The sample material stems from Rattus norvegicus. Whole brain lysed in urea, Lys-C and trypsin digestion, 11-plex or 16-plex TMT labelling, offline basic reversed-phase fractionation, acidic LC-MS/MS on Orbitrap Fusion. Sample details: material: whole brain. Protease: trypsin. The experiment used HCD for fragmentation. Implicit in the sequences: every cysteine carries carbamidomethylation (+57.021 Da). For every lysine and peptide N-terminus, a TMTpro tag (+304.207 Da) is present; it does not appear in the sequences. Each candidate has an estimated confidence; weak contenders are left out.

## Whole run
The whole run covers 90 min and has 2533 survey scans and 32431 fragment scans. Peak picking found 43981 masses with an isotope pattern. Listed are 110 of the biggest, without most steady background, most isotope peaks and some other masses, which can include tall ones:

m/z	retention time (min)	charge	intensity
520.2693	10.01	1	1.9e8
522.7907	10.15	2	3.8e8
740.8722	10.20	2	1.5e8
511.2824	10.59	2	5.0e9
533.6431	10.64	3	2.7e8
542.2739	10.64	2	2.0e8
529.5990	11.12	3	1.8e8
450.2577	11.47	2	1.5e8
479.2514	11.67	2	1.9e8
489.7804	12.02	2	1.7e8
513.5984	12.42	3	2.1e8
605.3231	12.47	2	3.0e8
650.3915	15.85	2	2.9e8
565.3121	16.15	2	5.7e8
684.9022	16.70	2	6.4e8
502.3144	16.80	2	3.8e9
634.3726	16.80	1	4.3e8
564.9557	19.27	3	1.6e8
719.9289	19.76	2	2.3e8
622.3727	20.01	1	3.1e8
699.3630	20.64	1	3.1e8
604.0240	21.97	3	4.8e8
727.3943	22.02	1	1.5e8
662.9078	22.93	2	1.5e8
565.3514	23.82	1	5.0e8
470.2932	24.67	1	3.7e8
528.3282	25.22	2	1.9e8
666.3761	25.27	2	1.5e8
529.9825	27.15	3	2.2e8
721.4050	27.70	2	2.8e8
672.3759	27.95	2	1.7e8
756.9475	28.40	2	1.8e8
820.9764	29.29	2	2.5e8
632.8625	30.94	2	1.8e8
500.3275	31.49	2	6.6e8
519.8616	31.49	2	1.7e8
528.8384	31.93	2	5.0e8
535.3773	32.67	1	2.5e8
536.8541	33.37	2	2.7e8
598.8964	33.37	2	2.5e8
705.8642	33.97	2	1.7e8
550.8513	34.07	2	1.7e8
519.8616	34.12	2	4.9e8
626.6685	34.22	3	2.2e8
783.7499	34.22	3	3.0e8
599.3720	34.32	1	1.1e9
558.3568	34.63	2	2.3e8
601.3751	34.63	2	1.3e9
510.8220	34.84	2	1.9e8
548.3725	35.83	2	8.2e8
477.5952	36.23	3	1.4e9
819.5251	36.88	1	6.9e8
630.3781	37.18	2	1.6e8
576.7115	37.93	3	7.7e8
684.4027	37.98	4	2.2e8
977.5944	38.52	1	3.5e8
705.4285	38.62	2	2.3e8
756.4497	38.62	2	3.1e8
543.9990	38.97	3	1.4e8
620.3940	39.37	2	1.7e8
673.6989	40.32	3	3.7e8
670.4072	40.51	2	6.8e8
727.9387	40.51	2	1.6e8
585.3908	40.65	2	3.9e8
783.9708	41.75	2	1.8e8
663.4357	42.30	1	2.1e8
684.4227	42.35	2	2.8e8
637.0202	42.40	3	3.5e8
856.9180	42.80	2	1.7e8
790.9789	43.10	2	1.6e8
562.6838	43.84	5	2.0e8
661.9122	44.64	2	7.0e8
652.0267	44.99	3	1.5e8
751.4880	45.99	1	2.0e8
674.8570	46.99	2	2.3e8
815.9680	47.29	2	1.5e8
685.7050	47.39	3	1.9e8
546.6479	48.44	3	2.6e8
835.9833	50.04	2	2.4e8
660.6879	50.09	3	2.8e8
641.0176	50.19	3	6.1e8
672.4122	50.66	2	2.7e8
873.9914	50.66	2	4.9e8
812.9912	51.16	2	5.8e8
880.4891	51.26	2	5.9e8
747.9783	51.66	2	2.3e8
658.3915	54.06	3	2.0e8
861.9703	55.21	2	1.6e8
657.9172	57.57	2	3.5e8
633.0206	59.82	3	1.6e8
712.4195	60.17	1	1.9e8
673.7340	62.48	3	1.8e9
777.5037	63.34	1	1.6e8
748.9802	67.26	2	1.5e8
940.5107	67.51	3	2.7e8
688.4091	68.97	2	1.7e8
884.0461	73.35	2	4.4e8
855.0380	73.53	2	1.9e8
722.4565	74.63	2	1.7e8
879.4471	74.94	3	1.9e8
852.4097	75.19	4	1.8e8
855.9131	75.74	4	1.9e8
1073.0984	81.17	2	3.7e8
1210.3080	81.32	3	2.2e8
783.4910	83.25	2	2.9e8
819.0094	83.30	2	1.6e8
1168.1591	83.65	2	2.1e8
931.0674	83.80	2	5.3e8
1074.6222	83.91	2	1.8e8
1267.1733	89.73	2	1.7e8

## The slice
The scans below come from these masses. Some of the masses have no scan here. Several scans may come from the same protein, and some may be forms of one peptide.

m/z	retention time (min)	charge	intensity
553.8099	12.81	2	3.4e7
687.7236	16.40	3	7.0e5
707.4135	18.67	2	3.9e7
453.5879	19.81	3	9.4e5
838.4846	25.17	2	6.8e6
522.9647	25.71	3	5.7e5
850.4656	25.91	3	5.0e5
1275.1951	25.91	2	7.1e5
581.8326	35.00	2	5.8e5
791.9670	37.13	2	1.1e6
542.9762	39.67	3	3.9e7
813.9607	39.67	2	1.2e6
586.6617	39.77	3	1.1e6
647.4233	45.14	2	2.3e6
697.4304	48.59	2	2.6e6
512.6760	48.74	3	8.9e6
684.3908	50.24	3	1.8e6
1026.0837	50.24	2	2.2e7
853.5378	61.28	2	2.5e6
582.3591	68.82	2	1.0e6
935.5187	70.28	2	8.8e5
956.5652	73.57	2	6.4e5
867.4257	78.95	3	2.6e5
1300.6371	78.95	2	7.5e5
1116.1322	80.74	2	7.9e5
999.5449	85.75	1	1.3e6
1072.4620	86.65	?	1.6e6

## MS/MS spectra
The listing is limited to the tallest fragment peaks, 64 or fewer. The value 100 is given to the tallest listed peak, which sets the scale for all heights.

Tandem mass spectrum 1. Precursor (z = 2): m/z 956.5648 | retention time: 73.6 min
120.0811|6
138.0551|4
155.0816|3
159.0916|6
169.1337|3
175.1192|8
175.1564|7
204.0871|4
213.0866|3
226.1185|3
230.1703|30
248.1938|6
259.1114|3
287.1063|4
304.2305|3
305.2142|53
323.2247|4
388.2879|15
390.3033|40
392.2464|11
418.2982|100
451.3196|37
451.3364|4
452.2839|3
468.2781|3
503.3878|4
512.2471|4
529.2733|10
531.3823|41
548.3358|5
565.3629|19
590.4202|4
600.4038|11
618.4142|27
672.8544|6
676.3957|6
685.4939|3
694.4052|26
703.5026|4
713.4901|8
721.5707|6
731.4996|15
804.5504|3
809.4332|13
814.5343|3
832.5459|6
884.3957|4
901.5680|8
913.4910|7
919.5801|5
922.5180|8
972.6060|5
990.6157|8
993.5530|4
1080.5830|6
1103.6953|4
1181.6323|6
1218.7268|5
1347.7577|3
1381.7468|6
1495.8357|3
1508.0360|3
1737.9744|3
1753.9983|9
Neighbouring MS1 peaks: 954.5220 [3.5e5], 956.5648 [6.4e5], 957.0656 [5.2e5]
Match: LISLTSALDENK 99%
Peak annotations:
ion	m/z
tag ion	305.2142
a(1)	390.3033
b(1)	418.2982
y(1)	451.3196
a(2)	503.3878
b(2)	531.3823
y(2)-NH3	548.3358
y(2)	565.3629
a(3)	590.4202
b(3)-H2O	600.4038
b(3)	618.4142
y(3)-H2O	676.3957
y(3)	694.4052
a(4)	703.5026
b(4)-H2O	713.4901
b(4)	731.4996
a(5)	804.5504
y(4)	809.4332
b(5)-H2O	814.5343
b(5)	832.5459
b(6)-H2O	901.5680
b(6)	919.5801
y(5)	922.5180
b(7)-H2O	972.6060
b(7)	990.6157
y(6)	993.5530
y(7)	1080.5830
b(8)	1103.6953
y(8)	1181.6323
b(9)	1218.7268
b(10)	1347.7577
y(10)	1381.7468

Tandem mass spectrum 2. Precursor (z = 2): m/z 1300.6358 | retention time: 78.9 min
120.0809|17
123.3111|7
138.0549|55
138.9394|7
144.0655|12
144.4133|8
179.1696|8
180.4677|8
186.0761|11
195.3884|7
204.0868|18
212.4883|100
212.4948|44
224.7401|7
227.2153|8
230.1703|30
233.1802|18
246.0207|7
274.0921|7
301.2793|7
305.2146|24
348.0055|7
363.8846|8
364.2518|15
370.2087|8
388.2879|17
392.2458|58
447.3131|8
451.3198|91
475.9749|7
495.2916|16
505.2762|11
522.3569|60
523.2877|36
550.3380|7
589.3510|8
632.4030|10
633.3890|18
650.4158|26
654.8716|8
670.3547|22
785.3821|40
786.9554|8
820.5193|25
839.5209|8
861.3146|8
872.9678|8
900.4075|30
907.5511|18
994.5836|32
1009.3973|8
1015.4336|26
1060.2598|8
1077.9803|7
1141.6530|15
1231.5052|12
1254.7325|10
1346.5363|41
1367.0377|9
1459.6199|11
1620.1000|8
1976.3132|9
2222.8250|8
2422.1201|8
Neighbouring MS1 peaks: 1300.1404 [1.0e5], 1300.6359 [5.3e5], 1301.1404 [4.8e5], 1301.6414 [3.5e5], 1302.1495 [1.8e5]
Match: SMFDDDTDDIFSSGLQAK 99%
Peak annotations:
ion	m/z
F immonium	120.0809
tag ion	305.2146
a(1)	364.2518
internal-GLQA	370.2087
b(1)	392.2458
y(1)	451.3198
a(2)	495.2916
b(2)-H2O	505.2762
y(2)	522.3569
b(2)	523.2877
y(3)-H2O	632.4030
y(3)-NH3	633.3890
y(3)	650.4158
b(3)	670.3547
b(4)	785.3821
y(5)	820.5193
b(5)	900.4075
y(6)	907.5511
y(7)	994.5836
b(6)	1015.4336
y(8)	1141.6530
b(8)	1231.5052
y(9)	1254.7325
b(9)	1346.5363
b(10)	1459.6199

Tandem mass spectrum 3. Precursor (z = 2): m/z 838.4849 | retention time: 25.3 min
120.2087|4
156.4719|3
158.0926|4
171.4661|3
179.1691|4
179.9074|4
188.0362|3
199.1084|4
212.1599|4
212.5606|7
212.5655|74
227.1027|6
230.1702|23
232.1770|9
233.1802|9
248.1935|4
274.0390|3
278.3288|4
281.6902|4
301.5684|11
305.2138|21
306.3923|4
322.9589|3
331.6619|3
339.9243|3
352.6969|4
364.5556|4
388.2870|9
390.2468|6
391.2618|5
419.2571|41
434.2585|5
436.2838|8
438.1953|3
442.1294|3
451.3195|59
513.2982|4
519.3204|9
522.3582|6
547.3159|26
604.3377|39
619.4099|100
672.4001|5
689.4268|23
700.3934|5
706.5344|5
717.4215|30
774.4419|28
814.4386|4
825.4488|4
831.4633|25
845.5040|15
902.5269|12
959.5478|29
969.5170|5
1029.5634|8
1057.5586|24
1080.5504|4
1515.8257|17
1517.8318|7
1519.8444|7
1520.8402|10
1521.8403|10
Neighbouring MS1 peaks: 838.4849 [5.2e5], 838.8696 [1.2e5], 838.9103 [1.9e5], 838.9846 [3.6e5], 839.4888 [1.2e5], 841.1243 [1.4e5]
Match: NQGLGGPEPAK 99%
Peak annotations:
ion	m/z
internal-PE-CO	199.1084
internal-PE	227.1027
tag ion	305.2138
a(1)	391.2618
b(1)	419.2571
y(1)	451.3195
a(2)	519.3204
y(2)	522.3582
b(2)	547.3159
b(3)	604.3377
y(3)	619.4099
a(4)	689.4268
b(4)-NH3	700.3934
b(4)	717.4215
b(5)	774.4419
b(6)-NH3	814.4386
b(6)	831.4633
y(5)	845.5040
y(6)	902.5269
y(7)	959.5478
a(8)	1029.5634
b(8)	1057.5586

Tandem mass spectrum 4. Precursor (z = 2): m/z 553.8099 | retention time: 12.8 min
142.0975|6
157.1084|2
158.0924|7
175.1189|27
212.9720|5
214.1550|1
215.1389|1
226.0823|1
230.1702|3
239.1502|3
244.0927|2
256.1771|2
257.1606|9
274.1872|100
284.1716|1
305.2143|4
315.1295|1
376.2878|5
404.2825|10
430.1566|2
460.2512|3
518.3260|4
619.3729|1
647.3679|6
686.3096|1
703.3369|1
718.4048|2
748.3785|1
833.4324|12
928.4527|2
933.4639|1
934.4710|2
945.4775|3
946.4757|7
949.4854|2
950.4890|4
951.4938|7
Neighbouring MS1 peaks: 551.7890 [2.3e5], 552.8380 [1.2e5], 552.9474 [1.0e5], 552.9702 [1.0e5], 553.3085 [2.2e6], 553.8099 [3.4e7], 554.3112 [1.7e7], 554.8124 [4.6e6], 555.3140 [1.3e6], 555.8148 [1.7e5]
Match: VNEADVR 99%
Peak annotations:
ion	m/z
y(1)-H2O	157.1084
y(1)-NH3	158.0924
y(1)	175.1189
internal-NE-H2O	226.0823
internal-NE	244.0927
y(2)-H2O	256.1771
y(2)-NH3	257.1606
y(2)	274.1872
tag ion	305.2143
internal-NEA	315.1295
a(1)	376.2878
b(1)	404.2825
internal-NEAD	430.1566
y(4)	460.2512
b(2)	518.3260
a(3)	619.3729
b(3)	647.3679
y(6)-NH3	686.3096
y(6)	703.3369
b(4)	718.4048
b(5)	833.4324

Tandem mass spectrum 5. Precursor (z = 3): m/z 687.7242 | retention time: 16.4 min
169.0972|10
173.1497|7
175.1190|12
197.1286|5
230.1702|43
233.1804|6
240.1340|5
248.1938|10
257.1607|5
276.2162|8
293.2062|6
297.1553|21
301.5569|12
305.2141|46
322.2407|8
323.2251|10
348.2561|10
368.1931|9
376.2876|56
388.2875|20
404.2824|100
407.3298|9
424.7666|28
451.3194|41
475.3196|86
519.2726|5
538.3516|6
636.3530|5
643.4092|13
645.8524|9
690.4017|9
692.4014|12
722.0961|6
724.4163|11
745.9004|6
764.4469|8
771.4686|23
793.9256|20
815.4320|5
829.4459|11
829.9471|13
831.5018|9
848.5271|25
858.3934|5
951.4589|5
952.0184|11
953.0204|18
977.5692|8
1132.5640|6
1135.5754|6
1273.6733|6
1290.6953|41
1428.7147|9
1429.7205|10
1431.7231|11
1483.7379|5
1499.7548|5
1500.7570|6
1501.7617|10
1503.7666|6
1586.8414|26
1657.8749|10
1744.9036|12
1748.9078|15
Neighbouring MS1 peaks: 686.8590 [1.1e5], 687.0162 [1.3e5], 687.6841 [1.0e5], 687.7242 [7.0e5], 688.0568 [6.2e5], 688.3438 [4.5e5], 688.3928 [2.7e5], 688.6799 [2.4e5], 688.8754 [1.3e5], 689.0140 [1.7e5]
Match: VAPAQPSEEGPSRK 99%
Peak annotations:
ion	m/z
internal-AP	169.0972
internal-APA	240.1340
internal-PAQ	297.1553
tag ion	305.2141
internal-APAQ	368.1931
a(1)	376.2876
b(1)	404.2824
y(5)++	424.7666
y(1)	451.3194
b(2)	475.3196
b(4)	643.4092
y(9)++	645.8524
b(5)	771.4686
y(12)++	793.9256
y(13)++	829.4459
y(13)++ M+1	829.9471
y(5)-NH3	831.5018
y(5)	848.5271
y(6)	977.5692
y(9)-NH3	1273.6733
y(9)	1290.6953
y(12)	1586.8414
y(13)	1657.8749

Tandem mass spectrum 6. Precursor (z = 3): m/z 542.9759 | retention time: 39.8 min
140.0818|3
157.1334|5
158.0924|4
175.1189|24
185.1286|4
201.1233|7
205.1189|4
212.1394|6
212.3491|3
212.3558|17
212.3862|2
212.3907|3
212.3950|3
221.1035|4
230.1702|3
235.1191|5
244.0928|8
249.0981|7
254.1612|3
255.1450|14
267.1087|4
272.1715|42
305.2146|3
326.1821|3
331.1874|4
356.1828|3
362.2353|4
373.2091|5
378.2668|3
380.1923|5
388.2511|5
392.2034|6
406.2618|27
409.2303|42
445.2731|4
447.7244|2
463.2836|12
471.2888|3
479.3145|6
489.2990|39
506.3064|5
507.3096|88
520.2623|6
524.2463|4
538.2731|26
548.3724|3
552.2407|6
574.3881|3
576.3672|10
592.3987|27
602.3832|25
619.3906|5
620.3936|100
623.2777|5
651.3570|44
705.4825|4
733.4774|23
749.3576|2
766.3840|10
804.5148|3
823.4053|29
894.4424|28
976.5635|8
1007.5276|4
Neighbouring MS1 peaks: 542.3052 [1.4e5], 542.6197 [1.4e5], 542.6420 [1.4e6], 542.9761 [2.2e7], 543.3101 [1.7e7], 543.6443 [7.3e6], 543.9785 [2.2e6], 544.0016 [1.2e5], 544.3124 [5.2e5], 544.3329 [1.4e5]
Match: TTLLAGDIEHPR 99%
Peak annotations:
ion	m/z
internal-LA-CO	157.1334
y(1)-NH3	158.0924
y(1)	175.1189
internal-LA	185.1286
y(3)++	205.1189
internal-HP	235.1191
internal-AGD	244.0928
internal-EH-H2O	249.0981
y(2)-H2O	254.1612
y(2)-NH3	255.1450
internal-EH	267.1087
y(2)	272.1715
tag ion	305.2146
y(5)++	326.1821
a(1)	378.2668
internal-IEH	380.1923
y(3)-NH3	392.2034
b(1)	406.2618
y(3)	409.2303
y(8)++	447.7244
a(2)	479.3145
b(2)-H2O	489.2990
b(2)	507.3096
y(4)-H2O	520.2623
y(4)	538.2731
a(3)	592.3987
b(3)-H2O	602.3832
b(3)	620.3936
y(5)	651.3570
a(4)	705.4825
b(4)	733.4774
y(6)-NH3	749.3576
y(6)	766.3840
b(5)	804.5148
y(7)	823.4053
y(8)	894.4424
b(7)	976.5635
y(9)	1007.5276

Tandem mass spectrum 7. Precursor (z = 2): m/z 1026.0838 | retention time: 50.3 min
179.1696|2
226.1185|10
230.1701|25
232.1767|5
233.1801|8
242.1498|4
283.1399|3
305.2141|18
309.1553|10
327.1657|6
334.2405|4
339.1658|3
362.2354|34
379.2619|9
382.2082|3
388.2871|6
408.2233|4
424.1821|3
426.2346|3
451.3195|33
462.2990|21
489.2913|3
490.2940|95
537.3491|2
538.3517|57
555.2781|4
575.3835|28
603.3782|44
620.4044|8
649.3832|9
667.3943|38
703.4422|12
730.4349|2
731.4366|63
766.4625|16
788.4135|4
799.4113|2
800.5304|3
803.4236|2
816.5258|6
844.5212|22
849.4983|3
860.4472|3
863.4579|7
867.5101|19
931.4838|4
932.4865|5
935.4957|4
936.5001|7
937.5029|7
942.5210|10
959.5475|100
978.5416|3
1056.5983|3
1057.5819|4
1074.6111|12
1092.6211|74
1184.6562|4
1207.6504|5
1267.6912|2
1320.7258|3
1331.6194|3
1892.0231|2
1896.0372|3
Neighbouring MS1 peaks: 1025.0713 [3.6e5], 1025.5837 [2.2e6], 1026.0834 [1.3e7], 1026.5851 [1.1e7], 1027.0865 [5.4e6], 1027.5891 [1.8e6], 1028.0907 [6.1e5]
Match: GQIQLDPQTVESK 99%
Peak annotations:
ion	m/z
internal-PQ	226.1185
internal-QI	242.1498
tag ion	305.2141
internal-PQT-H2O	309.1553
internal-PQT	327.1657
a(1)	334.2405
b(1)	362.2354
internal-PQTV	426.2346
y(1)	451.3195
a(2)	462.2990
b(2)	490.2940
y(2)	538.3517
internal-PQTVE	555.2781
a(3)	575.3835
b(3)	603.3782
y(3)-H2O	649.3832
y(3)	667.3943
a(4)	703.4422
b(4)	731.4366
y(4)	766.4625
a(5)	816.5258
b(5)	844.5212
y(5)-H2O	849.4983
y(5)	867.5101
b(6)-NH3	942.5210
b(6)	959.5475
y(6)-NH3	978.5416
b(7)	1056.5983
y(7)-H2O	1074.6111
y(7)	1092.6211
b(8)	1184.6562
y(8)	1207.6504
b(9)-H2O	1267.6912
y(9)	1320.7258

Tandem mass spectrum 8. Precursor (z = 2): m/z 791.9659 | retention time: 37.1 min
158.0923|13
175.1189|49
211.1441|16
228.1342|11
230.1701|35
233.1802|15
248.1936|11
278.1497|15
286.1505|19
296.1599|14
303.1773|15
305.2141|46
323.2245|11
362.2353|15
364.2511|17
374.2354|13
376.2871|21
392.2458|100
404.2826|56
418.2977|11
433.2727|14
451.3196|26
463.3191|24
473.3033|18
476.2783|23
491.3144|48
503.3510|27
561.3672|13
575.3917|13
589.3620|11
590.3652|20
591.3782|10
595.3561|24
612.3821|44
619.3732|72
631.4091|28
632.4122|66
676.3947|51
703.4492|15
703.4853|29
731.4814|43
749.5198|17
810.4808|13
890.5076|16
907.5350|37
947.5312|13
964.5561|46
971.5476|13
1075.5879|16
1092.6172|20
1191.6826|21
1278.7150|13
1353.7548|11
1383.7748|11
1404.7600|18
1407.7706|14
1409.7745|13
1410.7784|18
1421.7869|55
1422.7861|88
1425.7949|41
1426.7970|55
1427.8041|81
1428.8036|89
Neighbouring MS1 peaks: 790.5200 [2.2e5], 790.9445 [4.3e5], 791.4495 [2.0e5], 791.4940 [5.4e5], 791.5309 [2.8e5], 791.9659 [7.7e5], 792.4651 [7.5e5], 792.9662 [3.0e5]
Match: SVQGPPTPLVQR 99%
Peak annotations:
ion	m/z
y(1)-NH3	158.0923
y(1)	175.1189
internal-PPT-H2O	278.1497
y(2)-NH3	286.1505
internal-PPT	296.1599
y(2)	303.1773
tag ion	305.2141
a(1)	364.2511
b(1)	392.2458
a(2)	463.3191
b(2)-H2O	473.3033
b(2)	491.3144
a(3)	591.3782
y(5)-NH3	595.3561
y(5)	612.3821
b(3)	619.3732
b(4)	676.3947
y(7)	810.4808
y(8)-NH3	890.5076
y(8)	907.5350
y(9)-NH3	947.5312
y(9)	964.5561
b(7)	971.5476
y(10)-NH3	1075.5879
y(10)	1092.6172
y(11)	1191.6826

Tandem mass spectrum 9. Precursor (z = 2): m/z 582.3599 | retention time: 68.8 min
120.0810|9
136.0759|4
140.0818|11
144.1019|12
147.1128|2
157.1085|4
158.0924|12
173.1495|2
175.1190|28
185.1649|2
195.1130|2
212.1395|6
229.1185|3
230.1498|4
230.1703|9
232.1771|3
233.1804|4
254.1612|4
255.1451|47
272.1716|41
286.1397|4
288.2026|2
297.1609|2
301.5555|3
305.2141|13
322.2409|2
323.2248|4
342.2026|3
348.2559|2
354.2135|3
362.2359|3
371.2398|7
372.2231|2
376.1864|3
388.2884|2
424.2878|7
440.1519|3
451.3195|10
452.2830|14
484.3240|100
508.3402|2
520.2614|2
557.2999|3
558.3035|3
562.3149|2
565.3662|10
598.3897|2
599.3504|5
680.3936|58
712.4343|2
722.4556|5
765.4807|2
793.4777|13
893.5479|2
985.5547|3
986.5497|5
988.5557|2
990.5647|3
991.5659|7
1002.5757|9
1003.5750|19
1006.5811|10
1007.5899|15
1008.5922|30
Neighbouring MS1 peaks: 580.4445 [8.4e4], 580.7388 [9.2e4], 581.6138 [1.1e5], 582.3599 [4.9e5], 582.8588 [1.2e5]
Match: FLDLPVR 75% / FLDLVPR 5% / none of these 20%
Peak annotations (first sequence):
ion	m/z
F immonium	120.0810
y(1)-H2O	157.1085
y(1)-NH3	158.0924
y(1)	175.1190
internal-LD	229.1185
tag ion	305.2141
internal-LDL	342.2026
y(3)-NH3	354.2135
y(3)	371.2398
a(1)	424.2878
b(1)	452.2830
y(4)	484.3240
b(2)	565.3662
y(5)	599.3504
b(3)	680.3936
y(6)	712.4343
a(4)	765.4807
b(4)	793.4777

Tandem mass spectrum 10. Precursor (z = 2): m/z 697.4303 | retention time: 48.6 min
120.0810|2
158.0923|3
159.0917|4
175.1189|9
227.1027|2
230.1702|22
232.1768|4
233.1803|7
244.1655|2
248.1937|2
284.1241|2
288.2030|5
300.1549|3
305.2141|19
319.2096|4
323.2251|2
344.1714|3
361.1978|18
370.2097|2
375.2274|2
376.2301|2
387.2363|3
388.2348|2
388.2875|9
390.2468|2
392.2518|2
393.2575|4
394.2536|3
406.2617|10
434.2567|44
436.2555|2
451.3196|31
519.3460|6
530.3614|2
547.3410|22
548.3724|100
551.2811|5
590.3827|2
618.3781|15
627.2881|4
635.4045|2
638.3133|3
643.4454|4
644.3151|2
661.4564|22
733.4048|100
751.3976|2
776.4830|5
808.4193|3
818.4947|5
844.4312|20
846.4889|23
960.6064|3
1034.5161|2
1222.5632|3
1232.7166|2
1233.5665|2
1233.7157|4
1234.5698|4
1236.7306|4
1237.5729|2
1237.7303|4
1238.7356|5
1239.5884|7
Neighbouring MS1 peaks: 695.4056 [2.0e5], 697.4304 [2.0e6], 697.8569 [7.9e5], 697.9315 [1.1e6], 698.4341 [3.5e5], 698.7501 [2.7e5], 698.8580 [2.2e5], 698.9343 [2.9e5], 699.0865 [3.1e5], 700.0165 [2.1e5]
Match: ELADLPK 99%
Peak annotations:
ion	m/z
internal-LAD	300.1549
tag ion	305.2141
a(1)	406.2617
b(1)	434.2567
y(1)	451.3196
a(2)	519.3460
y(2)-H2O	530.3614
b(2)	547.3410
y(2)	548.3724
a(3)	590.3827
b(3)	618.3781
y(3)-H2O	643.4454
y(3)	661.4564
b(4)	733.4048
y(4)	776.4830
a(5)	818.4947
b(5)	846.4889
y(6)	960.6064

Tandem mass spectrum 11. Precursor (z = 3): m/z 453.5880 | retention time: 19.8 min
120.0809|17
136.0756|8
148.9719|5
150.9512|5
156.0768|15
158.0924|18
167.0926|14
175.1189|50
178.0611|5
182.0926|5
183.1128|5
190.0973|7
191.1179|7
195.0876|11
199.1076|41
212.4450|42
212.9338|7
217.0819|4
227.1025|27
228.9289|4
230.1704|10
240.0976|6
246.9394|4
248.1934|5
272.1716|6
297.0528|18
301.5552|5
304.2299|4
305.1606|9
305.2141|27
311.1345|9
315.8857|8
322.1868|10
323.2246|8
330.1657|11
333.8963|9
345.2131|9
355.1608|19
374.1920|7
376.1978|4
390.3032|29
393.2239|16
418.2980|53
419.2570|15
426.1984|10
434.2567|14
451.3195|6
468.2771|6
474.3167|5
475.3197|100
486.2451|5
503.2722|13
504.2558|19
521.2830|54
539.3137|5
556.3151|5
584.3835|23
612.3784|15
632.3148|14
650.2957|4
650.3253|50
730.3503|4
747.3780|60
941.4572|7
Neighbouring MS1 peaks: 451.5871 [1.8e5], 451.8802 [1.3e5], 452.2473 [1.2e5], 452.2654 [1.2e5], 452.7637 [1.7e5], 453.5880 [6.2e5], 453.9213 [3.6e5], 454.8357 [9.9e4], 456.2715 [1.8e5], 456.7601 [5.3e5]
Match: IGHPEQAFR 99%
Peak annotations:
ion	m/z
F immonium	120.0809
y(1)-NH3	158.0924
internal-GH-CO	167.0926
y(1)	175.1189
internal-GH	195.0876
internal-PE-CO	199.1076
internal-PE	227.1025
y(2)-NH3	305.1606
tag ion	305.2141
y(2)	322.1868
internal-PEQ	355.1608
y(6)++	374.1920
y(3)-NH3	376.1978
a(1)	390.3032
y(3)	393.2239
b(1)	418.2980
internal-PEQA	426.1984
b(2)	475.3197
y(4)-H2O	503.2722
y(4)-NH3	504.2558
y(4)	521.2830
a(3)	584.3835
b(3)	612.3784
y(5)-H2O	632.3148
y(5)	650.3253
y(6)-NH3	730.3503
y(6)	747.3780
y(8)	941.4572

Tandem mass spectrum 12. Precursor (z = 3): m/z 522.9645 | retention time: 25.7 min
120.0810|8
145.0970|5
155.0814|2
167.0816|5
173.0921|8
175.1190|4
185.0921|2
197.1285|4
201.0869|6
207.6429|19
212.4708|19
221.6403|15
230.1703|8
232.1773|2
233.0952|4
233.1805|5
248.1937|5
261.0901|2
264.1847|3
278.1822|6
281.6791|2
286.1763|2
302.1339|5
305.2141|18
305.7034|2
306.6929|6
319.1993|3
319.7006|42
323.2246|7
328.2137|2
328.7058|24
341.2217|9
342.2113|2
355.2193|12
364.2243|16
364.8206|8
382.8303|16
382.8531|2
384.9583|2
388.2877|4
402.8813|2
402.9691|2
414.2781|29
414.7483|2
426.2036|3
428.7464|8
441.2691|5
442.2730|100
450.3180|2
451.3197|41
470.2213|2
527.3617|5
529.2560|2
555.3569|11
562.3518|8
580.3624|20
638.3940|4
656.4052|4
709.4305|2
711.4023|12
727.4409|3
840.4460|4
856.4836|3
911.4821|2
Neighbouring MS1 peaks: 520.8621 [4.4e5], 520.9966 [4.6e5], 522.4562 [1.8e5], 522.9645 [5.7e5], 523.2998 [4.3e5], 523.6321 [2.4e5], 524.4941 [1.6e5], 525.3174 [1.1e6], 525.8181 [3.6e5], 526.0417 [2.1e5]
Match: HITAEMEK 99%
Peak annotations:
ion	m/z
internal-TA-CO	145.0970
internal-TA-H2O	155.0814
internal-TA	173.0921
internal-AE	201.0869
b(1)++	221.6403
internal-EM-CO	233.0952
internal-EM	261.0901
b(2)++	278.1822
y(2)-H2O++	281.6791
internal-ITA	286.1763
internal-TAE	302.1339
tag ion	305.2141
b(3)-H2O++	319.7006
b(3)++	328.7058
b(4)-H2O++	355.2193
b(4)++	364.2243
a(1)	414.2781
b(5)++	428.7464
b(1)	442.2730
y(1)	451.3197
a(2)	527.3617
b(2)	555.3569
y(2)-H2O	562.3518
y(2)	580.3624
b(3)-H2O	638.3940
b(3)	656.4052
b(4)-H2O	709.4305
y(3)	711.4023
b(4)	727.4409
y(4)	840.4460
b(5)	856.4836
y(5)	911.4821

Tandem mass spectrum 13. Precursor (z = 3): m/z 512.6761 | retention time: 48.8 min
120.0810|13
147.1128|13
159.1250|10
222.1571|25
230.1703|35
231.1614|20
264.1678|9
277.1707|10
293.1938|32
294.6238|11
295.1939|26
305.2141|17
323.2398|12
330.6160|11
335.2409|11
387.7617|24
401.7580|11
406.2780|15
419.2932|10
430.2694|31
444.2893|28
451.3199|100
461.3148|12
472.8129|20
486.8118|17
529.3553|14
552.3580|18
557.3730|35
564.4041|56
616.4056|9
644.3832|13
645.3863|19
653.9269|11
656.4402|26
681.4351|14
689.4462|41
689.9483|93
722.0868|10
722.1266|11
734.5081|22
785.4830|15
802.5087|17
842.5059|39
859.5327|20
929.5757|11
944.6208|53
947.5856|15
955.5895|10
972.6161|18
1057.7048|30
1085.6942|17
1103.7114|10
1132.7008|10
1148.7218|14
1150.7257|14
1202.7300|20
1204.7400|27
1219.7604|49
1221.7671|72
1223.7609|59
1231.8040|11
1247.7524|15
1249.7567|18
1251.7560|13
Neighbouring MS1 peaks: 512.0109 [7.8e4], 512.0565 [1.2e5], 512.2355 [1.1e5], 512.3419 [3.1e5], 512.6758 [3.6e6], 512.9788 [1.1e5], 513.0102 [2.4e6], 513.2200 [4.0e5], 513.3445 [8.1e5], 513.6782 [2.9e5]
Match: RIVEGILK 98%
Peak annotations:
ion	m/z
b(1)++	231.1614
tag ion	305.2141
b(4)++	401.7580
b(5)++	430.2694
y(1)	451.3199
b(1)	461.3148
y(6)-H2O++	472.8129
b(6)++	486.8118
y(7)-H2O++	529.3553
b(2)-NH3	557.3730
y(2)	564.4041
b(3)-NH3	656.4402
y(4)	734.5081
b(4)-NH3	785.4830
b(4)	802.5087
b(5)-NH3	842.5059
b(5)	859.5327
a(6)	944.6208
b(6)-NH3	955.5895
b(6)	972.6161
a(7)	1057.7048
b(7)	1085.6942

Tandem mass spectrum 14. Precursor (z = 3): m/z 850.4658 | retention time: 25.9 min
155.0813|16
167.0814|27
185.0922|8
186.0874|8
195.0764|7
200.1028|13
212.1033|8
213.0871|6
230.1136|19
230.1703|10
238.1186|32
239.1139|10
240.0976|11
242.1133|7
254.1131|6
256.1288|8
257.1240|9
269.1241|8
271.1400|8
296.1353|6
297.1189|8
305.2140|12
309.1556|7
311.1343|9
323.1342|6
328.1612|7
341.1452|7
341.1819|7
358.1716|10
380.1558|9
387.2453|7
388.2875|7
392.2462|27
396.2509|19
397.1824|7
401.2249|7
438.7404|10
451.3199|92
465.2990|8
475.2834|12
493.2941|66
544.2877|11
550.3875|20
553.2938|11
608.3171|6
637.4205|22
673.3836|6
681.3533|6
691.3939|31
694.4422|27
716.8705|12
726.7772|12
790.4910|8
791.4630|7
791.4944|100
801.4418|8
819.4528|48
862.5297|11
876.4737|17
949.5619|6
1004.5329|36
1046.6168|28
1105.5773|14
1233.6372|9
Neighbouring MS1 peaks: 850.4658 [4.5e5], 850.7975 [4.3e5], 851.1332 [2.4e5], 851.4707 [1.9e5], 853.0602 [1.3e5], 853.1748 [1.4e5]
Match: STPTQGQTQQAAPSAPGSVK 99%
Peak annotations:
ion	m/z
internal-PG	155.0813
internal-PS-H2O	167.0814
internal-PS	185.0922
internal-QG	186.0874
internal-QA	200.1028
internal-TQ-H2O	212.1033
internal-TQ	230.1136
internal-APS-H2O	238.1186
internal-PGS	242.1133
internal-APS	256.1288
internal-QQ	257.1240
internal-QAA	271.1400
tag ion	305.2140
internal-QQA	328.1612
internal-PGSV	341.1819
internal-QTQ	358.1716
y(5)-H2O++	387.2453
b(1)	392.2462
y(5)++	396.2509
y(1)	451.3199
a(2)	465.2990
y(7)++	475.2834
b(2)	493.2941
y(2)	550.3875
y(3)	637.4205
b(4)-H2O	673.3836
b(4)	691.3939
y(4)	694.4422
a(5)	791.4630
y(5)	791.4944
b(5)-H2O	801.4418
b(5)	819.4528
y(6)	862.5297
b(6)	876.4737
y(7)	949.5619
b(7)	1004.5329
y(8)	1046.6168
b(8)	1105.5773
b(9)	1233.6372

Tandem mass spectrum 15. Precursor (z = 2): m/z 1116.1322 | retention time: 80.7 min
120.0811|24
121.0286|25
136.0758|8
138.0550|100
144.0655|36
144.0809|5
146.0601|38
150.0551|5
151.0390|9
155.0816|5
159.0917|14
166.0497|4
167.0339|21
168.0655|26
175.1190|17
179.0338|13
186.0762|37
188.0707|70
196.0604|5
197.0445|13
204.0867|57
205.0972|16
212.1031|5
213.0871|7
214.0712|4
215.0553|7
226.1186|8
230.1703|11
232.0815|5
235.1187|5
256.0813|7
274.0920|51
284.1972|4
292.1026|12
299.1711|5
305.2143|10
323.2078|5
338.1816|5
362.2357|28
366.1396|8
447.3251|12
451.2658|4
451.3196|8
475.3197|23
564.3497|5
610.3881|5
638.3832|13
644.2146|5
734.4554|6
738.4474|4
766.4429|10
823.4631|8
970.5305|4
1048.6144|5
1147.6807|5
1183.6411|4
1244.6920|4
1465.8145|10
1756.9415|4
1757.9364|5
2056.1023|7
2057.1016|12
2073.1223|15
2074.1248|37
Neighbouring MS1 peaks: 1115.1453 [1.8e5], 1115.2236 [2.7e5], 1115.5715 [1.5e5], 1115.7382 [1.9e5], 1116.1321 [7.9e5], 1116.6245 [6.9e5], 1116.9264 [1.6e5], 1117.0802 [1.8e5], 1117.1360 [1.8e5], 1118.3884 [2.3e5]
Match: GLYQGFNVSVQGIIIYR 99%
Peak annotations:
ion	m/z
F immonium	120.0811
Y immonium	136.0758
y(1)	175.1190
internal-GII	284.1972
internal-QGI	299.1711
tag ion	305.2143
y(2)	338.1816
b(1)	362.2357
a(2)	447.3251
y(3)	451.2658
b(2)	475.3197
y(4)	564.3497
a(3)	610.3881
b(3)	638.3832
y(6)	734.4554
a(4)	738.4474
b(4)	766.4429
b(5)	823.4631
b(6)	970.5305
y(9)	1048.6144
y(10)	1147.6807
b(8)	1183.6411
y(11)-NH3	1244.6920
y(13)	1465.8145
y(15)	1756.9415
y(15) M+1	1757.9364

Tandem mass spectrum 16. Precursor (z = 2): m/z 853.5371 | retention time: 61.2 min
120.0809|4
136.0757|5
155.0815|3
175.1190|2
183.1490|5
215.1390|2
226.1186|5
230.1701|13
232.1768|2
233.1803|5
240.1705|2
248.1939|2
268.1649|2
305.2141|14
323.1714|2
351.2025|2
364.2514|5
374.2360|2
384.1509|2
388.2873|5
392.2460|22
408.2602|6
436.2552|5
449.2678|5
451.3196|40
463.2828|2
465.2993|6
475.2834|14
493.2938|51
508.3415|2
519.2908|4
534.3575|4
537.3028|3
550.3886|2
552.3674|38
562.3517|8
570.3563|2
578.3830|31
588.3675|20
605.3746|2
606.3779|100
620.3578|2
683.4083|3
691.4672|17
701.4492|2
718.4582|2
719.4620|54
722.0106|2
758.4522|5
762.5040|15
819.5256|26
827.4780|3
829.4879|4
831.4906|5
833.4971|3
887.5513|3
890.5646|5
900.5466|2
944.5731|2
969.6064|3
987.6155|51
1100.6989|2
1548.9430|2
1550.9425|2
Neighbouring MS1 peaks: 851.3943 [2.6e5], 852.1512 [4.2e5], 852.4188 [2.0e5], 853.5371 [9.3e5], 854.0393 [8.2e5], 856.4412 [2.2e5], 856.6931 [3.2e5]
Match: STLIPAGPITK 99%
Peak annotations:
ion	m/z
internal-GP	155.0815
internal-TL	215.1390
internal-PAG	226.1186
internal-GPI	268.1649
tag ion	305.2141
internal-PAGP	323.1714
a(1)	364.2514
b(1)	392.2460
internal-PAGPI	436.2552
y(1)	451.3196
a(2)	465.2993
b(2)-H2O	475.2834
b(2)	493.2938
y(2)-H2O	534.3575
internal-PAGPIT	537.3028
y(2)	552.3674
a(3)	578.3830
b(3)-H2O	588.3675
b(3)	606.3779
a(4)	691.4672
b(4)-H2O	701.4492
b(4)	719.4620
y(4)	762.5040
y(5)	819.5256
b(6)	887.5513
y(6)	890.5646
b(7)	944.5731
y(7)-H2O	969.6064
y(7)	987.6155
y(8)	1100.6989

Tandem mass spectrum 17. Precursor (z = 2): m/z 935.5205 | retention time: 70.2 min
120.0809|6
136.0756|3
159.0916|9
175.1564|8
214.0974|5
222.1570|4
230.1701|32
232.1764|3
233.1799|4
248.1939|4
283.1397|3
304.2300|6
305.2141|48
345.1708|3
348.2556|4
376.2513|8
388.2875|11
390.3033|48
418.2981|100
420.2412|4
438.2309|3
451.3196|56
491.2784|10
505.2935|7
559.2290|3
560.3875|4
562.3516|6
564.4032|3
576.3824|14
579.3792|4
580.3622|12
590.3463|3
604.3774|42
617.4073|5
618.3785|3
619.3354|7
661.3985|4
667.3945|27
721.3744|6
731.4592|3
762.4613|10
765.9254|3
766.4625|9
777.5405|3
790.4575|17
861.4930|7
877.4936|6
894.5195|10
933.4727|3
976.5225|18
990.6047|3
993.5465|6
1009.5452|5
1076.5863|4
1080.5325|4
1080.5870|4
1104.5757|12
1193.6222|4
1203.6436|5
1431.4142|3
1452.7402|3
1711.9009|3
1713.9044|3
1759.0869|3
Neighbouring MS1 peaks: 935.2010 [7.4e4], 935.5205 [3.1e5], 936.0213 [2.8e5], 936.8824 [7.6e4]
Match: LWWADQVSEK 99%
Peak annotations:
ion	m/z
W immonium	159.0916
tag ion	305.2141
a(1)	390.3033
b(1)	418.2981
y(1)	451.3196
internal-WWAD	559.2290
y(2)-H2O	562.3516
a(2)	576.3824
y(2)	580.3622
b(2)	604.3774
y(3)	667.3945
a(3)	762.4613
y(4)	766.4625
b(3)	790.4575
b(4)	861.4930
y(5)-NH3	877.4936
y(5)	894.5195
b(5)	976.5225
y(6)	1009.5452
a(6)	1076.5863
y(7)	1080.5870
b(6)	1104.5757
b(7)	1203.6436
y(9)	1452.7402

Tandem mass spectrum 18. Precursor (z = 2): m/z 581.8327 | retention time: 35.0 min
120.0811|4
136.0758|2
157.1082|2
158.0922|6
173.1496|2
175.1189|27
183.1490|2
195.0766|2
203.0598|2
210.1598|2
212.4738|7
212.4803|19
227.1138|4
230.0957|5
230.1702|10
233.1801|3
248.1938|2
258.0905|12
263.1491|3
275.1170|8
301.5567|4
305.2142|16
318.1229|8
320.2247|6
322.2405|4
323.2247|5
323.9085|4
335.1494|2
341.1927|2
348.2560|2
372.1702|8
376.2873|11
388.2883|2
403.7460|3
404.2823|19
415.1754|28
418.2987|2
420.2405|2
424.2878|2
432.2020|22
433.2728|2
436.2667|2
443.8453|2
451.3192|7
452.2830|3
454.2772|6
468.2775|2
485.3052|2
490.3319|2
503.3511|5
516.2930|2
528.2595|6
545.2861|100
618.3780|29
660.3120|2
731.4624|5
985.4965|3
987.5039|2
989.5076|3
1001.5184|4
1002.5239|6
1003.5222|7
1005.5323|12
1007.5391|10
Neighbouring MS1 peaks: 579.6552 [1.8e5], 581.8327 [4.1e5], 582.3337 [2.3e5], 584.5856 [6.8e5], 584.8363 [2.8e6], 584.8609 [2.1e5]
Match: VVDIPCR 99%
Peak annotations:
ion	m/z
y(1)-H2O	157.1082
y(1)-NH3	158.0922
y(1)	175.1189
internal-PC-CO	230.0957
internal-PC	258.0905
tag ion	305.2142
y(2)-NH3	318.1229
y(2)	335.1494
a(1)	376.2873
b(1)	404.2823
y(3)-NH3	415.1754
y(3)	432.2020
b(2)	503.3511
y(4)-NH3	528.2595
y(4)	545.2861
b(3)	618.3780
y(5)	660.3120
b(4)	731.4624

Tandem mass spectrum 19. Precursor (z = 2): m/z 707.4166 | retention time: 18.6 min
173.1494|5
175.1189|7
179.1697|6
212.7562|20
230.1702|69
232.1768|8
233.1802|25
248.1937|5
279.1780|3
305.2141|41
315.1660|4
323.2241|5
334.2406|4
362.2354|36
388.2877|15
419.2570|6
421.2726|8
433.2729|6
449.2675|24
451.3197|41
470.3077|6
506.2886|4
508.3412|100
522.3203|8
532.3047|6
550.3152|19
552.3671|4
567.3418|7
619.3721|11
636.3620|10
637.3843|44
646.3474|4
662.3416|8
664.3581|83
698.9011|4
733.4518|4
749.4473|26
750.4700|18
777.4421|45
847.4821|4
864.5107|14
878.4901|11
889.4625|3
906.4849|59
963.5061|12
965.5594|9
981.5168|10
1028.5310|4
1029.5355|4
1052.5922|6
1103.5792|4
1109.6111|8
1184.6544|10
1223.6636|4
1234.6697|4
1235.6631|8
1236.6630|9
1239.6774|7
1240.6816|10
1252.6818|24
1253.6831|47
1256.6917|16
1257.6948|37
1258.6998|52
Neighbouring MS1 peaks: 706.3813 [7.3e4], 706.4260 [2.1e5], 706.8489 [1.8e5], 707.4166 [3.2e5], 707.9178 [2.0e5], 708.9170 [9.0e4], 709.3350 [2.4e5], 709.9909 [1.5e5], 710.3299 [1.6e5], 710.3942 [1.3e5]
Match: GSTNLEGK 99%
Peak annotations:
ion	m/z
tag ion	305.2141
a(1)	334.2406
b(1)	362.2354
a(2)	421.2726
b(2)	449.2675
y(1)	451.3197
y(2)	508.3412
a(3)	522.3203
b(3)-H2O	532.3047
b(3)	550.3152
y(3)-H2O	619.3721
a(4)	636.3620
y(3)	637.3843
b(4)-H2O	646.3474
b(4)	664.3581
prec-NH3++	698.9011
a(5)	749.4473
y(4)	750.4700
b(5)	777.4421
y(5)-NH3	847.4821
y(5)	864.5107
a(6)	878.4901
b(6)-NH3	889.4625
b(6)	906.4849
b(7)	963.5061
y(6)	965.5594
y(7)	1052.5922

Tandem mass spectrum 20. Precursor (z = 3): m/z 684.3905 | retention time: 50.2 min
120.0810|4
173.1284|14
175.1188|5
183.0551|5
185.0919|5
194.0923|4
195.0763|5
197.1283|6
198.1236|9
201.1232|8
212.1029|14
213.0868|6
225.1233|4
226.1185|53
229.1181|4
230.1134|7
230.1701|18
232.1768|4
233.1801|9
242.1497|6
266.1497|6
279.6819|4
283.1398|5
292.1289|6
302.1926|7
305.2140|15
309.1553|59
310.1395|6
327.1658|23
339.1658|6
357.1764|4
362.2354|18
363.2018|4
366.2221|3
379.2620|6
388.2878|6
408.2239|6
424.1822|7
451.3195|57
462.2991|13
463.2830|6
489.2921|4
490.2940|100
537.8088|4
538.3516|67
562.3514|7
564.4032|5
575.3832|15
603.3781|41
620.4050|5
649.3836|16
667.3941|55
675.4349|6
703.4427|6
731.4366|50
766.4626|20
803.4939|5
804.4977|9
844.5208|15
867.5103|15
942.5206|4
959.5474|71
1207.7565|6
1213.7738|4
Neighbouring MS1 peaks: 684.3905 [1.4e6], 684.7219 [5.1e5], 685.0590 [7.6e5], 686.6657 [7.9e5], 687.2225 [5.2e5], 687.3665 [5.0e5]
The same neutral mass as scan 7, at another charge and at about the same time. Shared peaks include scan 7's b(4), b(5), b(6), y(1), y(2), y(3), y(4) and y(5).
Match: GQIQLDPQTVESK 99%
Peak annotations:
ion	m/z
internal-TV-CO	173.1284
internal-DP-CO	185.0919
internal-PQ-CO	198.1236
internal-TV	201.1232
internal-QT-H2O	212.1029
internal-DP	213.0868
internal-PQ	226.1185
internal-LD	229.1181
internal-QT	230.1134
internal-QI	242.1497
tag ion	305.2140
internal-PQT-H2O	309.1553
internal-PQT	327.1658
internal-QLD	357.1764
b(1)	362.2354
y(1)	451.3195
a(2)	462.2991
b(2)	490.2940
y(7)-H2O++	537.8088
y(2)	538.3516
a(3)	575.3832
b(3)	603.3781
y(3)-H2O	649.3836
y(3)	667.3941
a(4)	703.4427
b(4)	731.4366
y(4)	766.4626
b(5)	844.5208
y(5)	867.5103
b(6)-NH3	942.5206
b(6)	959.5474

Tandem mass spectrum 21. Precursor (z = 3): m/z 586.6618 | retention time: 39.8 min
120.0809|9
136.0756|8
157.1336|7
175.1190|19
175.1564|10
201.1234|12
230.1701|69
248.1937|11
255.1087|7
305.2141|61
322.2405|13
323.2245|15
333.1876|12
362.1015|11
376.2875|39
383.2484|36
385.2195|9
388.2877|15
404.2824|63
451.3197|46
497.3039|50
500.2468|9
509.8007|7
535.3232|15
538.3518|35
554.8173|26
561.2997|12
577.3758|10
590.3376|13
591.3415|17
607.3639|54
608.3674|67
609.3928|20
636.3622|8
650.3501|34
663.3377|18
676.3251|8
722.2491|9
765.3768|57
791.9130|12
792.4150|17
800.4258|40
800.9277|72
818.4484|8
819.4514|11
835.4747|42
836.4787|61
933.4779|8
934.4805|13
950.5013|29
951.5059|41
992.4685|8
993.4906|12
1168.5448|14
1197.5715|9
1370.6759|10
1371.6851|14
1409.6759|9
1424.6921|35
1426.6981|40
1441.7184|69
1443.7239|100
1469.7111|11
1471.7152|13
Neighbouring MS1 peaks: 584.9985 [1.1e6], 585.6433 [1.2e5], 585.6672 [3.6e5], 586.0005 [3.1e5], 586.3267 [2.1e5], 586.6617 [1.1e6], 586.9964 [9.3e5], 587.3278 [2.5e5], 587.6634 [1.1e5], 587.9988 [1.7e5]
Match: VMDDLDRASK 99%
Peak annotations:
ion	m/z
tag ion	305.2141
internal-MDD	362.1015
a(1)	376.2875
y(4)++	383.2484
internal-LDR	385.2195
b(1)	404.2824
y(1)	451.3197
y(6)++	497.3039
internal-DLDR	500.2468
b(2)	535.3232
y(2)	538.3518
y(7)++	554.8173
y(3)	609.3928
b(3)	650.3501
b(4)	765.3768
b(6)	993.4906

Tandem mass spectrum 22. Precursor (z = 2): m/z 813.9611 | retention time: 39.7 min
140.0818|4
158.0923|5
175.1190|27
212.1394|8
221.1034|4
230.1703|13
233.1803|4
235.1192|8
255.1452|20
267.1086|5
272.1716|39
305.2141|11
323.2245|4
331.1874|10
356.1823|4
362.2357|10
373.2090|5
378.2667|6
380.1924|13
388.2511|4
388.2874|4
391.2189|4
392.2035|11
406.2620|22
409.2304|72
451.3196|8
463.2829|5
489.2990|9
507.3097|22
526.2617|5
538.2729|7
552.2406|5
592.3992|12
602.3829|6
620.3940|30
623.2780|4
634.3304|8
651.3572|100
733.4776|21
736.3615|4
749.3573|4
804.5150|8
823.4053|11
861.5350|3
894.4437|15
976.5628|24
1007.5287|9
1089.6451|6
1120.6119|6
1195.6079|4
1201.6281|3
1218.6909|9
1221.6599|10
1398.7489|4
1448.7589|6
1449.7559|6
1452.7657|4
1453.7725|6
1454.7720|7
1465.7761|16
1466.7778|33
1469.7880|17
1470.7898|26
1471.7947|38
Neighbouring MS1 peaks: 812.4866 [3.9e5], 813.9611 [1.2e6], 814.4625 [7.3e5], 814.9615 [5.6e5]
Same neutral mass as scan 6, in a different charge state and at about the same time. Recurring here: that scan's y(1), y(2), y(3), y(4), y(5), y(7), y(8) and y(9).
Match: TTLLAGDIEHPR 99%
Peak annotations:
ion	m/z
y(1)-NH3	158.0923
y(1)	175.1190
internal-HP	235.1192
y(2)-NH3	255.1452
internal-EH	267.1086
y(2)	272.1716
tag ion	305.2141
a(1)	378.2667
internal-IEH	380.1924
y(3)-H2O	391.2189
y(3)-NH3	392.2035
b(1)	406.2620
y(3)	409.2304
b(2)-H2O	489.2990
b(2)	507.3097
y(4)	538.2729
a(3)	592.3992
b(3)-H2O	602.3829
b(3)	620.3940
y(5)-NH3	634.3304
y(5)	651.3572
b(4)	733.4776
y(6)-NH3	749.3573
b(5)	804.5150
y(7)	823.4053
b(6)	861.5350
y(8)	894.4437
b(7)	976.5628
y(9)	1007.5287
b(8)	1089.6451
y(10)	1120.6119
b(9)	1218.6909
y(11)	1221.6599

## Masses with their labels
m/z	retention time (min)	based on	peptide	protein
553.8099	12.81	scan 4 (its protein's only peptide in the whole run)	VNEADVR	Dlg1 (rests on one peptide)
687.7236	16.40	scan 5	VAPAQPSEEGPSRK	Eif4b
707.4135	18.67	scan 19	GSTNLEGK	Dnajc6
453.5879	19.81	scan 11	IGHPEQAFR	Mipep
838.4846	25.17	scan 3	NQGLGGPEPAK	Map6
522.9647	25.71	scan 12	HITAEMEK	Sdk2
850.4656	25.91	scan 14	STPTQGQTQQAAPSAPGSVK	Sdk2
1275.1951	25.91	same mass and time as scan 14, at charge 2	STPTQGQTQQAAPSAPGSVK	Sdk2
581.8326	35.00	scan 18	VVDIPCR	Sdk2
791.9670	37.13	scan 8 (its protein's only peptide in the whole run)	SVQGPPTPLVQR	Cntn6 (rests on one peptide)
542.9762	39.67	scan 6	TTLLAGDIEHPR	Lrp1
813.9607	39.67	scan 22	TTLLAGDIEHPR	Lrp1
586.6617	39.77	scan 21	VMDDLDRASK	Aars1
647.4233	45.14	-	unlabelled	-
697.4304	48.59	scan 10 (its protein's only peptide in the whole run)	ELADLPK	Pde8b (rests on one peptide)
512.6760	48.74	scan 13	RIVEGILK	Elob
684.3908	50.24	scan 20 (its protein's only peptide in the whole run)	GQIQLDPQTVESK	Abr (rests on one peptide)
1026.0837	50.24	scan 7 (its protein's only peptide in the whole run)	GQIQLDPQTVESK	Abr (rests on one peptide)
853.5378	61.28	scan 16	STLIPAGPITK	Fam117b
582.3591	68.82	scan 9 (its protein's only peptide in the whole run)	FLDLPVR (uncertain)	Wnt16, if the peptide is right (rests on one peptide)
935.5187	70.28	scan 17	LWWADQVSEK	Lrp1
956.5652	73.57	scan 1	LISLTSALDENK	Letm1
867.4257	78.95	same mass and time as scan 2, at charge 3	SMFDDDTDDIFSSGLQAK	Washc2
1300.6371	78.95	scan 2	SMFDDDTDDIFSSGLQAK	Washc2
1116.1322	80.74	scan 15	GLYQGFNVSVQGIIIYR	Slc25a5
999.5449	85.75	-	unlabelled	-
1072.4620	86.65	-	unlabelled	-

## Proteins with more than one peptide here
- Scans 6, 17 and 22: 2 peptides of Prolow-density lipoprotein receptor-related protein 1 (Lrp1, G3V928). These scans cover residues 1380-1391 and 1800-1809 of its 4545 residues.
- Scans 12, 14 and 18: 3 peptides of Sidekick cell adhesion molecule 2 (Sdk2, A0A0G2K999). These scans cover residues 320-334 and 1715-1734 of its 2175 residues.